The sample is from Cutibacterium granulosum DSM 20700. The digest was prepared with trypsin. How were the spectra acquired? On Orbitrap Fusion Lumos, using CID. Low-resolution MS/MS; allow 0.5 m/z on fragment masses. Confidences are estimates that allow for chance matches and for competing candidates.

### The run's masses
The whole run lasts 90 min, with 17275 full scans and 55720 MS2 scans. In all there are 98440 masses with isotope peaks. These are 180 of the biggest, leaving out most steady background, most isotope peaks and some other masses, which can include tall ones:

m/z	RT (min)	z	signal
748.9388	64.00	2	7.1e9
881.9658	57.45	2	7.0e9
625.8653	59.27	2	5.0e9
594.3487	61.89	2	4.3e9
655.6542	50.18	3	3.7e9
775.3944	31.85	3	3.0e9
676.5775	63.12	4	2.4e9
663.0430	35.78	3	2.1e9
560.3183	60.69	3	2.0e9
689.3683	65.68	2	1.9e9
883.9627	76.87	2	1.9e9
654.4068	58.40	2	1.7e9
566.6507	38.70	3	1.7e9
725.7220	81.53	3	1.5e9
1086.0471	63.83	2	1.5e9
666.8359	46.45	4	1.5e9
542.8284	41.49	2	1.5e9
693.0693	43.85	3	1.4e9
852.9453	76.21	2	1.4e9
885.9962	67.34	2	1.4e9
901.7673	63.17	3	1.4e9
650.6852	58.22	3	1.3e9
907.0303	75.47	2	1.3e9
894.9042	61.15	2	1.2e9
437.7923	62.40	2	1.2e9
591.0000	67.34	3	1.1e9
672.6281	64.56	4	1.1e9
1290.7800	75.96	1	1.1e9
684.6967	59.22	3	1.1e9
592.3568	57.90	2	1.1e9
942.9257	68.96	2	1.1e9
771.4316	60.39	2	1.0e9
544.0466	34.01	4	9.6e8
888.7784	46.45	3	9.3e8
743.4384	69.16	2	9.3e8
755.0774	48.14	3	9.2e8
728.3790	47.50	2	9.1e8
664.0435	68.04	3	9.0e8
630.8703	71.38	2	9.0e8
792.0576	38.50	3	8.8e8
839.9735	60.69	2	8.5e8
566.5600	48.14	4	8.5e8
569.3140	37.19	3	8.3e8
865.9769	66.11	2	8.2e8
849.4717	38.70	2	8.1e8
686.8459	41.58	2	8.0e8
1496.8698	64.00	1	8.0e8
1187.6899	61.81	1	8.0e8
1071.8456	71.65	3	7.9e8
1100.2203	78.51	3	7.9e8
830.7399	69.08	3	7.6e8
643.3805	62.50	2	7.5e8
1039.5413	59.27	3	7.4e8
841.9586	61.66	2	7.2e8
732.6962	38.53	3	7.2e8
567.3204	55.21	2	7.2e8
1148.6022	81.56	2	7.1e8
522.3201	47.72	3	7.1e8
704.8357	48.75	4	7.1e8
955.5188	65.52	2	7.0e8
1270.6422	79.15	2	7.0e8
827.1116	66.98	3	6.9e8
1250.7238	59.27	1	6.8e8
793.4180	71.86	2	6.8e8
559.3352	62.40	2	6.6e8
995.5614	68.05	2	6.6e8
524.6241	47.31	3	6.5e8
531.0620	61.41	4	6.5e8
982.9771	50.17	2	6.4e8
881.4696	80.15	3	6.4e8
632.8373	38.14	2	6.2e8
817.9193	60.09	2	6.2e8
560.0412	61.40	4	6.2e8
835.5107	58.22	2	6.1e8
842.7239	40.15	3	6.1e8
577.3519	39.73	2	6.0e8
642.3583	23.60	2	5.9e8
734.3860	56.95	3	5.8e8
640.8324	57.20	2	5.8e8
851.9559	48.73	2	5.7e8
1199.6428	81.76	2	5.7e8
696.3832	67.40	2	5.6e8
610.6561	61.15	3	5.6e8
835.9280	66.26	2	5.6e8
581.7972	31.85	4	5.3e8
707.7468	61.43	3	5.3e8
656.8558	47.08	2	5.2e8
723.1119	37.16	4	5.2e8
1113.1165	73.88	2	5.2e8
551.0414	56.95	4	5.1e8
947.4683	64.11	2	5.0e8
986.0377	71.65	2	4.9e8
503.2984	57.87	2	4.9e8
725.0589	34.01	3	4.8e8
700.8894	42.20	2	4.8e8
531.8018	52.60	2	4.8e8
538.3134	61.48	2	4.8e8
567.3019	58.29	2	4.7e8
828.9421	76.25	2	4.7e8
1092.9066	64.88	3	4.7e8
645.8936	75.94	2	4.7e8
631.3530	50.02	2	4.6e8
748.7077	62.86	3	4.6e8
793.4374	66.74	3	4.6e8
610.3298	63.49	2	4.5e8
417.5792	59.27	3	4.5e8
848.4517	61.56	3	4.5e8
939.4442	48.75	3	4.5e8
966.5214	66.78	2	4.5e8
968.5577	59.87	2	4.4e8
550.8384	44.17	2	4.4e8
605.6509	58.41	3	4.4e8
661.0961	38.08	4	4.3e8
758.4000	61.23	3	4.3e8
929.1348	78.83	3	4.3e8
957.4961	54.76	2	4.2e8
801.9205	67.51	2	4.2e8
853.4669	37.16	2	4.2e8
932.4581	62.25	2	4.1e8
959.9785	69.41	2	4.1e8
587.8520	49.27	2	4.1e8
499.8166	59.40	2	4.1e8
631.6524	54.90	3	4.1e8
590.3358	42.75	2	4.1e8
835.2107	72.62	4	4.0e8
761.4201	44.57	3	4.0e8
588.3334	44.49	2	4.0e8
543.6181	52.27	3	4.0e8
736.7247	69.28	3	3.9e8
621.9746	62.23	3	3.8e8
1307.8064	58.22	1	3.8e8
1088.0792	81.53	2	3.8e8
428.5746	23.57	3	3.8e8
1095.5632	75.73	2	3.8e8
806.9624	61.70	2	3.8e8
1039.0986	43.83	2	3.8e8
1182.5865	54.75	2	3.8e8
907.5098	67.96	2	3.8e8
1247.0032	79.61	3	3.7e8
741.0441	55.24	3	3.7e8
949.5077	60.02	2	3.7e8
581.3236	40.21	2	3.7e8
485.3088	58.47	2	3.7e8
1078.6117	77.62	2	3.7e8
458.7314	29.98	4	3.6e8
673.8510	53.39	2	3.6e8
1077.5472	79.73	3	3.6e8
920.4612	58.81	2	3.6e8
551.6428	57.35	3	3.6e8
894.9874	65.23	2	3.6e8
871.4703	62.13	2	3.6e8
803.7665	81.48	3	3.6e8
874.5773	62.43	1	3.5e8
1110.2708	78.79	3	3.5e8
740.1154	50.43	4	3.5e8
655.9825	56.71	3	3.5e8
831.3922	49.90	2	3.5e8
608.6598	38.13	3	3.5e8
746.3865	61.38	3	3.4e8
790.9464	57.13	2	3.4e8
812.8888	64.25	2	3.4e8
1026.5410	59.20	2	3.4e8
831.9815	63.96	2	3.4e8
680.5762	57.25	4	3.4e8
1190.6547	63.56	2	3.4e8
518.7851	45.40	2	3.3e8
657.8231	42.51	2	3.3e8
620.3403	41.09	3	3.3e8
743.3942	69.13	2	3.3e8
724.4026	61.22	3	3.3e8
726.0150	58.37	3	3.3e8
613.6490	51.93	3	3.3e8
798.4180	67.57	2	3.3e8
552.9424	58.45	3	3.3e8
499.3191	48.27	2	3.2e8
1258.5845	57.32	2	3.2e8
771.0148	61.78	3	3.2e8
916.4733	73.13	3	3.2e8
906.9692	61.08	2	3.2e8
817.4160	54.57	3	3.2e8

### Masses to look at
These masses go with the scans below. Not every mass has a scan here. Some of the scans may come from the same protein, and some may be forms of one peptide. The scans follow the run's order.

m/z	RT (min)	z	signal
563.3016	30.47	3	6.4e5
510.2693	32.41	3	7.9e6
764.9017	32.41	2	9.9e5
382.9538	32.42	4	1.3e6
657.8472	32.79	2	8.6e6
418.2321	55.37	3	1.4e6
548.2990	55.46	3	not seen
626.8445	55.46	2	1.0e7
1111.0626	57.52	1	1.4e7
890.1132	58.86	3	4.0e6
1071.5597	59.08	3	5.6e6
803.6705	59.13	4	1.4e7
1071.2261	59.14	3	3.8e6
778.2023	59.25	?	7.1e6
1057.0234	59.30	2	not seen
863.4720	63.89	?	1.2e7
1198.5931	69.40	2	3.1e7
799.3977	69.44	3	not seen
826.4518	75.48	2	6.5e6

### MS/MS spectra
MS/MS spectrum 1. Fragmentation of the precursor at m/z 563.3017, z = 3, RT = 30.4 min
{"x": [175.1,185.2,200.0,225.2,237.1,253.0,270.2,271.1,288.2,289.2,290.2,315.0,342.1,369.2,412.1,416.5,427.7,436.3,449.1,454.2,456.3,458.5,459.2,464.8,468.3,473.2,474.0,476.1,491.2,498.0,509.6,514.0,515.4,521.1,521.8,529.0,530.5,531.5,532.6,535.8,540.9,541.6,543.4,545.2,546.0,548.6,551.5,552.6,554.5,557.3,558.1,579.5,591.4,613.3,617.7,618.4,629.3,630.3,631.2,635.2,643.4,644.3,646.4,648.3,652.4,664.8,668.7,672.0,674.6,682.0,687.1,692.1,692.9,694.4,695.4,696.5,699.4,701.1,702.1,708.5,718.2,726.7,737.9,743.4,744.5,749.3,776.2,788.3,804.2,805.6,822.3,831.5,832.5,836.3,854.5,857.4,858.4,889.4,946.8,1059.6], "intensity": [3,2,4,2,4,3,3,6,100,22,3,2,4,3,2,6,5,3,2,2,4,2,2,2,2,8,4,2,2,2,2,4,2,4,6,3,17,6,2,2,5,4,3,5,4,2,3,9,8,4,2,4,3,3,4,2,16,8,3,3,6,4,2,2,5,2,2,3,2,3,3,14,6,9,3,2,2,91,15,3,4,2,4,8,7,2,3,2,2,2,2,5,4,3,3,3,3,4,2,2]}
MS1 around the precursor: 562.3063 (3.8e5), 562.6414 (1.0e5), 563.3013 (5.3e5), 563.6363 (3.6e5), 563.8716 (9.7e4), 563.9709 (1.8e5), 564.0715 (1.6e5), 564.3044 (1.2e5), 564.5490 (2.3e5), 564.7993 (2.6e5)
Matched peaks: 175.1: y1 | 288.2: y2 | 629.3: y5 | 743.4: y6 | 857.4: y7 | 369.2: b3 | 579.5: b5 | 694.4: b6 | 831.5: b7 | 473.2: b8^2 | 1059.6: b9 | 530.5: b9^2 | 643.4: b11^2 | 701.1: b12^2 | 692.1: b12-H2O^2 | 630.3: y5+i | 695.4: b6+i
Likeliest peptide: LRVPLDHNNPEDLR
Estimated probability: 0.99
Protein: Aminopeptidase (L860_05535, A0A9X5LV98)

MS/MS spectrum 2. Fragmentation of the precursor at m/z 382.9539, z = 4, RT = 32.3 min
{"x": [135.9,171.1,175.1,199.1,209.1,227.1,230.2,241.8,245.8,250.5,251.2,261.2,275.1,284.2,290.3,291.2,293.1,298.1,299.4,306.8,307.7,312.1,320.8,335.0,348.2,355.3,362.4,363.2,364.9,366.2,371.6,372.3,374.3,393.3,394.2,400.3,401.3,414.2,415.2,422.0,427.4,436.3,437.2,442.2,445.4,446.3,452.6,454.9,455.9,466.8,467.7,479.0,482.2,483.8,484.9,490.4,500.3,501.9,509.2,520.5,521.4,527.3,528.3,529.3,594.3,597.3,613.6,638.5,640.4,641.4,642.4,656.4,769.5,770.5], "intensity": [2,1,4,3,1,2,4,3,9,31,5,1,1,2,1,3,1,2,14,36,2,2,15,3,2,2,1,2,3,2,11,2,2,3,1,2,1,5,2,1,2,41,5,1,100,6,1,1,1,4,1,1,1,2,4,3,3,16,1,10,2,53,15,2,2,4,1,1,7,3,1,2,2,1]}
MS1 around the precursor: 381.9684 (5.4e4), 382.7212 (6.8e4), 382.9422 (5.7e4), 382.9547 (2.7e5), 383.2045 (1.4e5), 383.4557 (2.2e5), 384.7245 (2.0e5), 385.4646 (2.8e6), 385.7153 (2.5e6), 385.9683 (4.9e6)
Matched peaks: 175.1: y1 | 363.2: y3 | 500.3: y4 | 597.3: y5 | 299.4: y5^2 | 445.4: y7^2 | 501.9: y8^2 | 251.2: b2 | 414.2: b3 | 527.3: b4 | 640.4: b5 | 320.8: b5^2 | 769.5: b6 | 371.6: y6-H2O^2 | 436.3: y7-H2O^2 | 415.2: b3+i | 528.3: b4+i | 641.4: b5+i | 770.5: b6+i
Likeliest peptide: LHYLLEYPHTSR
Estimated probability: 0.99
Protein: Aminopeptidase (L860_05535, A0A9X5LV98)

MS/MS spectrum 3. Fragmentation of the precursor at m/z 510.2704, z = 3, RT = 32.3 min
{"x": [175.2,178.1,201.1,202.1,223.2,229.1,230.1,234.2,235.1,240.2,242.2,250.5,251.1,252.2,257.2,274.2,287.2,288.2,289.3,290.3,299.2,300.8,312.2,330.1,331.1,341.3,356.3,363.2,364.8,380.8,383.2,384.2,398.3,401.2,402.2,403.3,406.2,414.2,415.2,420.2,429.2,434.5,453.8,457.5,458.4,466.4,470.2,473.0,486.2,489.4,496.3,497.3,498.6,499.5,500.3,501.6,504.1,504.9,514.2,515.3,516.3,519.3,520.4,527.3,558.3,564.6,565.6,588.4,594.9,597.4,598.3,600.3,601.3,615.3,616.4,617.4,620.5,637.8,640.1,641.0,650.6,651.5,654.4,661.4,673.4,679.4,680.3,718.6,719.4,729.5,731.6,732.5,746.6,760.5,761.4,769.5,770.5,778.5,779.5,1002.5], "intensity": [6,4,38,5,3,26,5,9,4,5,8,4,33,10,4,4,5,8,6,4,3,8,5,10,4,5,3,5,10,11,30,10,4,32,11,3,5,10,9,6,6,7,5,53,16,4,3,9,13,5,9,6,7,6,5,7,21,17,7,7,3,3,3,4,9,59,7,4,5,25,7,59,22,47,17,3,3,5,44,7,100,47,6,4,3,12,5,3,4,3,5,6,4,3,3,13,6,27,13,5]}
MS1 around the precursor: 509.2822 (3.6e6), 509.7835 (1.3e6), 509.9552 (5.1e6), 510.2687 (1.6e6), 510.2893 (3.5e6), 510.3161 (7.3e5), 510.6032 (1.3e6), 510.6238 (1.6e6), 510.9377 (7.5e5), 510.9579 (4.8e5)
Same neutral mass as scan 2, in a different charge state and at about the same time. Recurring here: that scan's b2, b3, b4, b6, y1, y3 and y5.
Matched peaks: 175.2: y1 | 363.2: y3 | 597.4: y5 | 760.5: y6 | 380.8: y6^2 | 1002.5: y8 | 558.3: y9^2 | 640.1: y10^2 | 251.1: b2 | 414.2: b3 | 527.3: b4 | 769.5: b6 | 223.2: a2 | 598.3: y5+i | 770.5: b6+i
Likeliest peptide: LHYLLEYPHTSR
Estimated probability: 0.99
Protein: Aminopeptidase (L860_05535, A0A9X5LV98)

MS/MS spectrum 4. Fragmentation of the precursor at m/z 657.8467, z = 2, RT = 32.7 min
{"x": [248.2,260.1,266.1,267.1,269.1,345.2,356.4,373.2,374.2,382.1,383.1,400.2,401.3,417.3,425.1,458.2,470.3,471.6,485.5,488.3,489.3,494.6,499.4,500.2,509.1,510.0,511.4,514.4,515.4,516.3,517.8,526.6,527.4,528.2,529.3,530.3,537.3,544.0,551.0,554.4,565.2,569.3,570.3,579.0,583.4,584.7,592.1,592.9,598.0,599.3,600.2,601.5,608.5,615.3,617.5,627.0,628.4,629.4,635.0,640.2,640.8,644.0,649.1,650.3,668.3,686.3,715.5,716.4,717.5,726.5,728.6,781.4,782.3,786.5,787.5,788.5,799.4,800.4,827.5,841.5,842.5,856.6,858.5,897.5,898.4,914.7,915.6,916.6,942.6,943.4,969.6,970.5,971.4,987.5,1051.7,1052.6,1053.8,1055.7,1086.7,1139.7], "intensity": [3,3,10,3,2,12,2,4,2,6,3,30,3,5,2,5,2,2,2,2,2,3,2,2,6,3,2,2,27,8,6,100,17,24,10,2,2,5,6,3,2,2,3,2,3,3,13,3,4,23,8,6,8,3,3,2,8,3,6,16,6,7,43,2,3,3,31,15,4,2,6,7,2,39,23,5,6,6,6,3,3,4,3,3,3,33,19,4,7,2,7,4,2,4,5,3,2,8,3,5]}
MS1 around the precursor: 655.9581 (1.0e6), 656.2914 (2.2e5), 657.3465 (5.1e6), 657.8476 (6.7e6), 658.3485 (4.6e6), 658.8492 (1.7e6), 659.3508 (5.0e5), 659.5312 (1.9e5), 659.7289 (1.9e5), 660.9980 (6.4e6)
Matched peaks: -
Likeliest peptide: not identified

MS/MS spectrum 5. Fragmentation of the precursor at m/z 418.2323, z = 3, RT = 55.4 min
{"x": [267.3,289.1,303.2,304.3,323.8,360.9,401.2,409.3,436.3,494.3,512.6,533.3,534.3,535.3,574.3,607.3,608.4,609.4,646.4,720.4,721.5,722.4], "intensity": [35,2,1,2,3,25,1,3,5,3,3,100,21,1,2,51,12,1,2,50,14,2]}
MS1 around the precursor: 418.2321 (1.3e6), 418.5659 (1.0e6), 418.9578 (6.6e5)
Matched peaks: 436.3: y4 | 533.3: y5 | 267.3: y5^2 | 646.4: y6 | 323.8: y6^2 | 494.3: b5 | 607.3: b6 | 720.4: b7 | 360.9: b7^2 | 534.3: y5+i | 608.4: b6+i | 721.5: b7+i
Likeliest peptide: HDLAGLLPFGGR
Estimated probability: 0.90
Protein: Aminopeptidase (L860_05535, A0A9X5LV98)

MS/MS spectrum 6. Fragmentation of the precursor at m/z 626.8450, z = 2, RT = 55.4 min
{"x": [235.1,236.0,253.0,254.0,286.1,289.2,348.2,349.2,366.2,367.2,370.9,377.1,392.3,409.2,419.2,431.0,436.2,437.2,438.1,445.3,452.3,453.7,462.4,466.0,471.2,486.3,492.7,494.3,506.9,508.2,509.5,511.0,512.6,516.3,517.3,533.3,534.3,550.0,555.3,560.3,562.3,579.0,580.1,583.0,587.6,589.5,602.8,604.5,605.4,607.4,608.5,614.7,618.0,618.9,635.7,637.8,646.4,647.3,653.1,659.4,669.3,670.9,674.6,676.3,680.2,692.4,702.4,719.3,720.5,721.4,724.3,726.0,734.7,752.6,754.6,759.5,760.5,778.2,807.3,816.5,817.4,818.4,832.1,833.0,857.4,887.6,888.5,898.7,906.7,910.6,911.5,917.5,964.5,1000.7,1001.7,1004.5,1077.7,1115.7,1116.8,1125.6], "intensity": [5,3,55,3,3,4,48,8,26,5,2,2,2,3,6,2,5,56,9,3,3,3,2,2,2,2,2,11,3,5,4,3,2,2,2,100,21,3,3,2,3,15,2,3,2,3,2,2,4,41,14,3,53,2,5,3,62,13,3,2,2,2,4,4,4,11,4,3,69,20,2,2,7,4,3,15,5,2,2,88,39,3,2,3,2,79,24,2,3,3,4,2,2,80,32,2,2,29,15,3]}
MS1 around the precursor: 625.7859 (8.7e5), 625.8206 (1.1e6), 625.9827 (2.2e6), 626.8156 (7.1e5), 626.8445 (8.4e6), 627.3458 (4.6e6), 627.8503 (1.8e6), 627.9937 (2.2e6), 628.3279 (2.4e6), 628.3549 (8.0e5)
Same neutral mass as scan 5, in a different charge state and at about the same time. The peaks in common include scan 5's b5, b6, b7, y4, y5 and y6.
Matched peaks: 289.2: y3 | 436.2: y4 | 533.3: y5 | 646.4: y6 | 759.5: y7 | 816.5: y8 | 887.6: y9 | 1000.7: y10 | 1115.7: y11 | 253.0: b2 | 366.2: b3 | 437.2: b4 | 494.3: b5 | 607.4: b6 | 720.5: b7 | 964.5: b9 | 516.3: y5-NH3 | 235.1: b2-H2O | 348.2: b3-H2O | 702.4: b7-H2O | 692.4: a7 | 618.0: parent-H2O^2 | 367.2: b3+i | 438.1: b4+i | 534.3: y5+i | 608.5: b6+i | 647.3: y6+i | 721.4: b7+i | 760.5: y7+i | 888.5: y9+i | 1001.7: y10+i | 1116.8: y11+i
Likeliest peptide: HDLAGLLPFGGR
Estimated probability: 0.99
Protein: Aminopeptidase (L860_05535, A0A9X5LV98)

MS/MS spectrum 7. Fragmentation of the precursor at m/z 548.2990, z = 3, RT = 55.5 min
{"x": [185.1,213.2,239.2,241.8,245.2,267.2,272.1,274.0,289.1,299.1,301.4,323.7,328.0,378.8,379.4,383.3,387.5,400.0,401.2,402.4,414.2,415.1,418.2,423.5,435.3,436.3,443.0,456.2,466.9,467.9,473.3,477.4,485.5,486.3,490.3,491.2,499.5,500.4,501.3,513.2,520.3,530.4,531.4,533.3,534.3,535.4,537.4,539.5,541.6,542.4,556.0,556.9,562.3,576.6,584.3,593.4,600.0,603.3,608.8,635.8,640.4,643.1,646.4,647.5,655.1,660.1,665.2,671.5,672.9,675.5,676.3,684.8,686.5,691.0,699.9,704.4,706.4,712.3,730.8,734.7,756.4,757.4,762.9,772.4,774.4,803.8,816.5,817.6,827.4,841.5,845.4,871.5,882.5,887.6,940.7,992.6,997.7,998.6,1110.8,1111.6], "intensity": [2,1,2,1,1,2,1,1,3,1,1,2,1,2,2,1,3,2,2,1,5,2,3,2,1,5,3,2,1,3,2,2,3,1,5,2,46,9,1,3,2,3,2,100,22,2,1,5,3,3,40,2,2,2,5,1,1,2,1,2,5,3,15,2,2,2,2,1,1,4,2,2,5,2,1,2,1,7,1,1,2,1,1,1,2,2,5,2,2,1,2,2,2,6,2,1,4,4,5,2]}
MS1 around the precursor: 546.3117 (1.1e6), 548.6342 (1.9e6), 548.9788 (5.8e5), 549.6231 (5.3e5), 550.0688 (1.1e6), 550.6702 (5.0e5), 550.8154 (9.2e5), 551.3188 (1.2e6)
Compared with scan 6, this peptide measures about 390.20 Da heavier. Shared peaks include that scan's y3, y4, y5, y6, y8 and y9. Shifted by that mass: scan 6's b4 to 827.4 (b7 here), b6 to 997.7 (b9 here), b7 to 1110.8 (b10 here).
Matched peaks: 289.1: y3 | 436.3: y4 | 533.3: y5 | 267.2: y5^2 | 646.4: y6 | 816.5: y8 | 887.6: y9 | 378.8: b6^2 | 827.4: b7 | 414.2: b7^2 | 997.7: b9 | 499.5: b9^2 | 1110.8: b10 | 556.0: b10^2 | 534.3: y5+i | 647.5: y6+i | 817.6: y8+i
Likeliest peptide: SFRHDLAGLLPFGGR
Estimated probability: 0.99
Protein: Aminopeptidase (L860_05535, A0A9X5LV98)

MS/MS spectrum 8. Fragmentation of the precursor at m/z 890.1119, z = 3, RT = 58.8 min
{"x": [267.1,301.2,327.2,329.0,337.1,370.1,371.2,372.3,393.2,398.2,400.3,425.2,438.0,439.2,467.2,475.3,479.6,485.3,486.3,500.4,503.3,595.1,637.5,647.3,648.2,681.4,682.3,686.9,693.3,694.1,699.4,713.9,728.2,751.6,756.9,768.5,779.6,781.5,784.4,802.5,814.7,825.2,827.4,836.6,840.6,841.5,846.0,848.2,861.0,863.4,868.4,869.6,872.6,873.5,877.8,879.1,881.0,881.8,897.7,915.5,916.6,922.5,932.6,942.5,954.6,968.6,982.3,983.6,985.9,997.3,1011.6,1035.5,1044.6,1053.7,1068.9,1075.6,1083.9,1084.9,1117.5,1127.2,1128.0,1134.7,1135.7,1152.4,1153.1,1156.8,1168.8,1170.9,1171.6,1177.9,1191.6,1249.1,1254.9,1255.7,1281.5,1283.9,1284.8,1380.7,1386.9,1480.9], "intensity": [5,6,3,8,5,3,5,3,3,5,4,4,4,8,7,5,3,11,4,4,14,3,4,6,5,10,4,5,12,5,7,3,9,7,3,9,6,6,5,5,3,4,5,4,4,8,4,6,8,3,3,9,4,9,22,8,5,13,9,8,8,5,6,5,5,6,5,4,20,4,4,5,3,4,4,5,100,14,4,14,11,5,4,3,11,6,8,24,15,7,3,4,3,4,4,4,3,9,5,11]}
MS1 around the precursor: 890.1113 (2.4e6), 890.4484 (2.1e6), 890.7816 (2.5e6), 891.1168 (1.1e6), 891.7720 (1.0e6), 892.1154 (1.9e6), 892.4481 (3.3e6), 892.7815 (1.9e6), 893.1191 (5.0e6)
Matched peaks: 425.2: y3 | 802.5: y6 | 693.3: y12^2 | 779.6: y14^2 | 877.8: y16^2 | 985.9: y18^2 | 1083.9: y20^2 | 1127.2: y21^2 | 1170.9: y22^2 | 329.0: b4 | 503.3: b6 | 699.4: b8 | 915.5: b10 | 1380.7: b15 | 869.6: b19^2 | 398.2: b5-H2O | 485.3: b6-H2O | 681.4: b8-H2O | 768.5: b9-H2O | 486.3: b6-H2O+i | 682.3: b8-H2O+i
Likeliest peptide: GTGLSSPVSEPVGDPASQAEYLTHLR
Estimated probability: 0.90
Protein: Aminopeptidase (L860_05535, A0A9X5LV98)

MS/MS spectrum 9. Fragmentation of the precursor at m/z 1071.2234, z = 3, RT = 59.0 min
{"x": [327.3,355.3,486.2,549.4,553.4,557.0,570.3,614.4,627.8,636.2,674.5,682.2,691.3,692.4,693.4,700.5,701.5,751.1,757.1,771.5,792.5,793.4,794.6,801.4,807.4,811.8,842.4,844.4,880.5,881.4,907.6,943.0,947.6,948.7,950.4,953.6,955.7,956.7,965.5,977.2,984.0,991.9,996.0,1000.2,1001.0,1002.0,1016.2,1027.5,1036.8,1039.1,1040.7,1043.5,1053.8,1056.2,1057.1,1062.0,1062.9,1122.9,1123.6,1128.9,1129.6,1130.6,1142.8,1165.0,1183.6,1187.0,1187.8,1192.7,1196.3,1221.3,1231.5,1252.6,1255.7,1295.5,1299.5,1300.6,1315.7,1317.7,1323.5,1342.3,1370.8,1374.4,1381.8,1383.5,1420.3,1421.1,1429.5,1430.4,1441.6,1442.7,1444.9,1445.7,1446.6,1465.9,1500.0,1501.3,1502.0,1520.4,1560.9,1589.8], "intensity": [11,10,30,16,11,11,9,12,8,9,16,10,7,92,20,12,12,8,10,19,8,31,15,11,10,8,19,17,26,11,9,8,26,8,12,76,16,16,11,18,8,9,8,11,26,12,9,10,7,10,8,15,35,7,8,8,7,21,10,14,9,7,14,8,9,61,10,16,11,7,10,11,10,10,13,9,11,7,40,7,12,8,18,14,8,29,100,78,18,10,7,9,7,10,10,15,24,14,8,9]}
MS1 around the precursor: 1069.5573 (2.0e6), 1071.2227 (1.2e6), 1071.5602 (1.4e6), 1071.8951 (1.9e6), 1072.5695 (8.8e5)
Matched peaks: 486.2: y4 | 955.7: y8 | 1383.5: y13 | 692.4: y13^2 | 1122.9: y20^2 | 1187.0: y21^2 | 1323.5: y24^2 | 1429.5: y26^2 | 953.6: y26^3 | 977.2: y27^3 | 355.3: b4 | 1128.9: b22^2 | 1252.6: y11-NH3
Likeliest peptide: LVAAPDGTDKPYLVFLQGGPGC[+57.0215]ESPRPTLR
Estimated probability: 0.90
Protein: Aminopeptidase (L860_05535, A0A9X5LV98)

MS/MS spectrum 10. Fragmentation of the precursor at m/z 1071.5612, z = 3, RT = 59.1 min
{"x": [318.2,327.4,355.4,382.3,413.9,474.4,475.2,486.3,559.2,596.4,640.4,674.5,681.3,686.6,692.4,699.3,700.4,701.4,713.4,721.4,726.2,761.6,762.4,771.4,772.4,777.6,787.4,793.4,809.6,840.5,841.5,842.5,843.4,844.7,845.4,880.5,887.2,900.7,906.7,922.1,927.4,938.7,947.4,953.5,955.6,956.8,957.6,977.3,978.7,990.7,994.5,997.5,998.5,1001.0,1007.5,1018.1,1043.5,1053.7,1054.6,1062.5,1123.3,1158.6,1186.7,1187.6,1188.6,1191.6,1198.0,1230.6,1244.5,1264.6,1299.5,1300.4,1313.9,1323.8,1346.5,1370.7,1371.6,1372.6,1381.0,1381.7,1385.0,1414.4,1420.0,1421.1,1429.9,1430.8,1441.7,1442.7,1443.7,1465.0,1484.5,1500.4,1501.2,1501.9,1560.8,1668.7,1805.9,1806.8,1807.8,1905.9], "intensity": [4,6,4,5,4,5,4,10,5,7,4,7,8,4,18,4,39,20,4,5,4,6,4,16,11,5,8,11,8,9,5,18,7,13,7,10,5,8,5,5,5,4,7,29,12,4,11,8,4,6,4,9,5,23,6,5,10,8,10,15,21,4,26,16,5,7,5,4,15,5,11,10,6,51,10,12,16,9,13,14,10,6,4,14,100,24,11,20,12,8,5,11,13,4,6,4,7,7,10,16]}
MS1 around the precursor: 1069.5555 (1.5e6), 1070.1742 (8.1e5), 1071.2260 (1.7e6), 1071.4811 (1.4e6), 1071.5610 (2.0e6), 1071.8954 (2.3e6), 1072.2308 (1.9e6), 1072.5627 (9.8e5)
Matched peaks: 486.3: y4 | 413.9: y7^2 | 955.6: y8 | 692.4: y13^2 | 887.2: y16^2 | 1123.3: y20^2 | 1244.5: y22^2 | 1323.8: y24^2 | 1429.9: y26^2 | 977.3: y27^3 | 1501.2: y28^2 | 1001.0: y28^3 | 840.5: b9 | 700.4: b21^3 | 596.4: a7 | 841.5: b9+i
Likeliest peptide: LVAAPDGTDKPYLVFLQ[+0.9840]GGPGC[+57.0215]ESPRPTLR
Estimated probability: 0.35
Protein: Aminopeptidase (L860_05535, A0A9X5LV98), if the peptide is right

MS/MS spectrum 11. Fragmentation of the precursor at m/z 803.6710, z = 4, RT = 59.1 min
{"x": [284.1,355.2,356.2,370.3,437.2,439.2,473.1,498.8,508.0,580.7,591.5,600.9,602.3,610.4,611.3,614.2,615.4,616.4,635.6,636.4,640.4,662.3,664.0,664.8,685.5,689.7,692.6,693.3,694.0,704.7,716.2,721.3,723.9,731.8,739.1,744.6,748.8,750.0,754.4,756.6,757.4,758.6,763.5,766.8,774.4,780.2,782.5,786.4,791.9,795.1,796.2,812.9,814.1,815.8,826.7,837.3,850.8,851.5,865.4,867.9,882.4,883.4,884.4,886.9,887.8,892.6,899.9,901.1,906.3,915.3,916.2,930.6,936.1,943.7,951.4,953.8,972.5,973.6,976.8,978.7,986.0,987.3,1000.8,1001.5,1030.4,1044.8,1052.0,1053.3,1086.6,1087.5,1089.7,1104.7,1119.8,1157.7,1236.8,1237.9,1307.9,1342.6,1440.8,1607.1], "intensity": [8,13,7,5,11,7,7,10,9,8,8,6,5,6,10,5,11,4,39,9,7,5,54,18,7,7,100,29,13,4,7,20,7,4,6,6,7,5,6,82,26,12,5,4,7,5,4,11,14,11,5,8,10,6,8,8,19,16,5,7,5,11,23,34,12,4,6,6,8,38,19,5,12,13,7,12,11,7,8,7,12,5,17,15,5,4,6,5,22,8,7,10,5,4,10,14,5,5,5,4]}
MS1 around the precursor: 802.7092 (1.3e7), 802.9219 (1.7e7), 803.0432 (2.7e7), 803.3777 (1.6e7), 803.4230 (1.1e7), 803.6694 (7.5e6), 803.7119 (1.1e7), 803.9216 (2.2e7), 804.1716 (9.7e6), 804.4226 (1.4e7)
Matched peaks: 370.3: y6^2 | 635.6: y11^2 | 664.0: y12^2 | 692.6: y13^2 | 756.6: y14^2 | 812.9: y15^2 | 886.9: y16^2 | 591.5: y16^3 | 936.1: y17^2 | 1000.8: y28^3 | 284.1: b3 | 355.2: b4 | 1440.8: b14 | 915.3: b17^2 | 943.7: b18^2 | 972.5: b19^2 | 721.3: b14^2 or y6-H2O
Likeliest peptide: LVAAPDGTDKPYLVFLQGGPGC[+57.0215]ESPRPTLR
Estimated probability: 0.99
Protein: Aminopeptidase (L860_05535, A0A9X5LV98)

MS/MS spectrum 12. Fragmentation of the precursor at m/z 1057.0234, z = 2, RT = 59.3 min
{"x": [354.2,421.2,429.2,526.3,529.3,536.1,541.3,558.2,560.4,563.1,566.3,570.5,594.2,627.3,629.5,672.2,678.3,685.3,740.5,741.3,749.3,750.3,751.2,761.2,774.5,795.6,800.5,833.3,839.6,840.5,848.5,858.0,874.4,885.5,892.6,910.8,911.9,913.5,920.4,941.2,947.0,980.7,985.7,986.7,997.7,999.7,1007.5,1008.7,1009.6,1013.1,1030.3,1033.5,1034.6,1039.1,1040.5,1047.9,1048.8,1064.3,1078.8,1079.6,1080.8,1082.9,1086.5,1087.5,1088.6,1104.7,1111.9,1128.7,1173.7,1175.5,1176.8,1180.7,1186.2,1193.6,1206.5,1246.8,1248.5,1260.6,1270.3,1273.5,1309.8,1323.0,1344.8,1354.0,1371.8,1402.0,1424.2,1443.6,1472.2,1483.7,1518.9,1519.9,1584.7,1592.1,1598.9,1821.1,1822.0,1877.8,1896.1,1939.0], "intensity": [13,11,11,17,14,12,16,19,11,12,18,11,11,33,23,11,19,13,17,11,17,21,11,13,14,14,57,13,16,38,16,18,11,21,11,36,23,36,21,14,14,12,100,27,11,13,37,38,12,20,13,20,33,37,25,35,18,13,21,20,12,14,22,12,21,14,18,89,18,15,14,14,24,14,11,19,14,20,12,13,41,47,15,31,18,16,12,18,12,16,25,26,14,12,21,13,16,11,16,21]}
Matched peaks: -
Likeliest peptide: not identified

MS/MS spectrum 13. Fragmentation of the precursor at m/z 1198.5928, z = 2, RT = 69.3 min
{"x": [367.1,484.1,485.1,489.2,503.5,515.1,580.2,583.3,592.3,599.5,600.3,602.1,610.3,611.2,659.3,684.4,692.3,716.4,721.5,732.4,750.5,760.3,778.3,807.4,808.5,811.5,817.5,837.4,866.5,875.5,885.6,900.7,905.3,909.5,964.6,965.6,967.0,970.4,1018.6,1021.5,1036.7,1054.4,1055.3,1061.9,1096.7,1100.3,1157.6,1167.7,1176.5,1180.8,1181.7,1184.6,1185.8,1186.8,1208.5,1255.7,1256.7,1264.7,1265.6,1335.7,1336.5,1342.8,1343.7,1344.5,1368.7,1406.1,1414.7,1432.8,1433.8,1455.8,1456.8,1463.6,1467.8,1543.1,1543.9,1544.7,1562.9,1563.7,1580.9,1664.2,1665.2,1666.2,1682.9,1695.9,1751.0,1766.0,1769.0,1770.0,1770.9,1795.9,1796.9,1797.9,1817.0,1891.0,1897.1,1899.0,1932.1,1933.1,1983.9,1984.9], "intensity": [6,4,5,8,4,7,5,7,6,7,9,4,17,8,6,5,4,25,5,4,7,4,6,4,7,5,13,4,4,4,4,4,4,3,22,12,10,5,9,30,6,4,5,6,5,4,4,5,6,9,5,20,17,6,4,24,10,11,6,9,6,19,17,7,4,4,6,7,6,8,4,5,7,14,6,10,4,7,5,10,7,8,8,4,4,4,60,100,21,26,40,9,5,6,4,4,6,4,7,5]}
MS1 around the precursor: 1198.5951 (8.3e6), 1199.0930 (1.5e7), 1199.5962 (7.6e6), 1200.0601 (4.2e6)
Matched peaks: 716.4: y8 | 817.5: y9 | 964.6: y10 | 1184.6: y12 | 1255.7: y13 | 1342.8: y14 | 1455.8: y15 | 1769.0: y18 | 1932.1: y19 | 967.0: y19^2 | 1432.8: b13 | 1167.7: y12-NH3 | 1751.0: y18-H2O | 610.3: b5-H2O | 1414.7: b13-H2O | 600.3: a5 | 611.2: b5-H2O+i | 965.6: y10+i | 1185.8: y12+i | 1256.7: y13+i | 1343.7: y14+i | 1433.8: b13+i | 1456.8: y15+i | 1933.1: y19+i
Likeliest peptide: YLSTYPESLSAGYFTGGLSAVGR
Estimated probability: 0.99
Protein: Aminopeptidase (L860_05535, A0A9X5LV98)

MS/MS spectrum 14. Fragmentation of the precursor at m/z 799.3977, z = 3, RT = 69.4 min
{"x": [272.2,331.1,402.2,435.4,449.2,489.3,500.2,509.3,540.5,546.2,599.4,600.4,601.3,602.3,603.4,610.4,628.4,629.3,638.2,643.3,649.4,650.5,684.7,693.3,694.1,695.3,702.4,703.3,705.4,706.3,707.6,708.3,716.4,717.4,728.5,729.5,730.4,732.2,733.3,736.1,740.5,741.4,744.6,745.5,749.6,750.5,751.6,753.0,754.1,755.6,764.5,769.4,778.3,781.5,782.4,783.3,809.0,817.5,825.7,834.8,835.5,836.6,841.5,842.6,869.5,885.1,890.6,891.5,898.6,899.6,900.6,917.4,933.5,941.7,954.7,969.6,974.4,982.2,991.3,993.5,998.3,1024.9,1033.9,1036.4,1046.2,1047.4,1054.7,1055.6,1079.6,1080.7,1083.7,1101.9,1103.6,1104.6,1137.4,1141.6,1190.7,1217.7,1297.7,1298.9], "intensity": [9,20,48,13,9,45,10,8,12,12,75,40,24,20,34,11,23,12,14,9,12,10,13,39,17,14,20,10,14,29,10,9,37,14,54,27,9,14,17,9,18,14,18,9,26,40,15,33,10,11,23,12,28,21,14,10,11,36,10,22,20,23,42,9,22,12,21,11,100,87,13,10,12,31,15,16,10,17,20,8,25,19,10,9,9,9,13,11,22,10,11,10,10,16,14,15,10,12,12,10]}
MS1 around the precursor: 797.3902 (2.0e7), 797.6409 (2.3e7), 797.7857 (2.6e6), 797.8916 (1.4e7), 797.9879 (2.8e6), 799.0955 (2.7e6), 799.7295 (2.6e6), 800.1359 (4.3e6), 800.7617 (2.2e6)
Matched peaks: 331.1: y3 | 402.2: y4 | 489.3: y5 | 716.4: y8 | 817.5: y9 | 728.5: y15^2 | 836.6: y17^2 | 885.1: y18^2 | 941.7: b8 | 1054.7: b9 | 1141.6: b10 | 869.5: b16^2 | 954.7: b18^2 | 998.3: b19^2 | 610.4: b5-H2O | 628.4: b5 or y13^2 | 717.4: y8+i | 1055.6: b9+i
Likeliest peptide: YLSTYPESLSAGYFTGGLSAVGR
Estimated probability: 0.99
Protein: Aminopeptidase (L860_05535, A0A9X5LV98)

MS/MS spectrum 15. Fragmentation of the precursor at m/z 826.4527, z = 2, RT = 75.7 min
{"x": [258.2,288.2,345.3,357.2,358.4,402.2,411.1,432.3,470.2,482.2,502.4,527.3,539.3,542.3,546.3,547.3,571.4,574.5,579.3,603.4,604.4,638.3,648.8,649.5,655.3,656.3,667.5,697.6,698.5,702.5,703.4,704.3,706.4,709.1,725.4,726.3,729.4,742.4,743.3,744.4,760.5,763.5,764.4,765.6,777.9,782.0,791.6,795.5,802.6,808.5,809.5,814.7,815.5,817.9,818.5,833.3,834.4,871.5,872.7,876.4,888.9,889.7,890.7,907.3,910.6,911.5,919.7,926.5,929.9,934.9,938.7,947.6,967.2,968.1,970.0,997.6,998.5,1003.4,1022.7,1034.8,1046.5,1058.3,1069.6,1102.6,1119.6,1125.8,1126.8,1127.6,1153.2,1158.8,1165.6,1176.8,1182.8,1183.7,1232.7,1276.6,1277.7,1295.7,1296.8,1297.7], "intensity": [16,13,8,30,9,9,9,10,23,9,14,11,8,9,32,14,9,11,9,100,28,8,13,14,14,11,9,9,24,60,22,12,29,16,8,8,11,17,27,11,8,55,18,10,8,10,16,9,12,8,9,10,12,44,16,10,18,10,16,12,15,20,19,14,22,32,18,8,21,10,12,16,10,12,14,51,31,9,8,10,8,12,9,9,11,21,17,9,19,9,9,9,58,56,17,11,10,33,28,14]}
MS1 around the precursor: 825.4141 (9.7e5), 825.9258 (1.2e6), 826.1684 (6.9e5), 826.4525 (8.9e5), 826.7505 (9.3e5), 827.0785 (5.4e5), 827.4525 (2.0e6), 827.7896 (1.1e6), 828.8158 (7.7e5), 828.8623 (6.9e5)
Matched peaks: 288.2: y2 | 502.4: y4 | 649.5: y5 | 706.4: y6 | 763.5: y7 | 910.6: y8 | 997.6: y9 | 1125.8: y10 | 1182.8: y11 | 1295.7: y12 | 258.2: b2 | 357.2: b3 | 470.2: b4 | 527.3: b5 | 655.3: b6 | 742.4: b7 | 1003.4: b10 | 638.3: b6-NH3 | 725.4: b7-NH3 | 871.5: b8-H2O | 817.9: parent-H2O^2 | 358.4: b3+i | 764.4: y7+i | 998.5: y9+i | 1126.8: y10+i | 1296.8: y12+i
Likeliest peptide: WAVLGQSFGGFTLLR
Estimated probability: 0.99
Protein: Aminopeptidase (L860_05535, A0A9X5LV98)

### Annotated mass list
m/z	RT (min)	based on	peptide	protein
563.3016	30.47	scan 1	LRVPLDHNNPEDLR	Aminopeptidase (A0A9X5LV98)
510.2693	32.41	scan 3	LHYLLEYPHTSR	Aminopeptidase (A0A9X5LV98)
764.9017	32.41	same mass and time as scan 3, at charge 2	LHYLLEYPHTSR	Aminopeptidase (A0A9X5LV98)
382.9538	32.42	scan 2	LHYLLEYPHTSR	Aminopeptidase (A0A9X5LV98)
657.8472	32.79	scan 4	unknown	-
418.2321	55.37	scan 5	HDLAGLLPFGGR	Aminopeptidase (A0A9X5LV98)
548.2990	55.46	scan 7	SFRHDLAGLLPFGGR	Aminopeptidase (A0A9X5LV98)
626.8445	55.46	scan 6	HDLAGLLPFGGR	Aminopeptidase (A0A9X5LV98)
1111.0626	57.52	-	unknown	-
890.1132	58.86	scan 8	GTGLSSPVSEPVGDPASQAEYLTHLR	Aminopeptidase (A0A9X5LV98)
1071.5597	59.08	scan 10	LVAAPDGTDKPYLVFLQ[+0.9840]GGPGC[+57.0215]ESPRPTLR (only a guess)	Aminopeptidase (A0A9X5LV98), if the peptide is right
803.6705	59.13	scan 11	LVAAPDGTDKPYLVFLQGGPGC[+57.0215]ESPRPTLR	Aminopeptidase (A0A9X5LV98)
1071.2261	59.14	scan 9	LVAAPDGTDKPYLVFLQGGPGC[+57.0215]ESPRPTLR	Aminopeptidase (A0A9X5LV98)
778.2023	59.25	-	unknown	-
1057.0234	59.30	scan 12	unknown	-
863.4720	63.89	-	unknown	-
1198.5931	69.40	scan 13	YLSTYPESLSAGYFTGGLSAVGR	Aminopeptidase (A0A9X5LV98)
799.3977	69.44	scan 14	YLSTYPESLSAGYFTGGLSAVGR	Aminopeptidase (A0A9X5LV98)
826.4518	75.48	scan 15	WAVLGQSFGGFTLLR	Aminopeptidase (A0A9X5LV98)

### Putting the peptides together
- Scans 1, 2, 3, 5, 6, 7, 8, 9, 11, 13, 14 and 15: 8 peptides of Aminopeptidase (L860_05535, A0A9X5LV98). These scans cover residues 17-30, 38-67, 91-116, 136-173 and 245-271 of its 415 residues. Scan 10 may belong here too.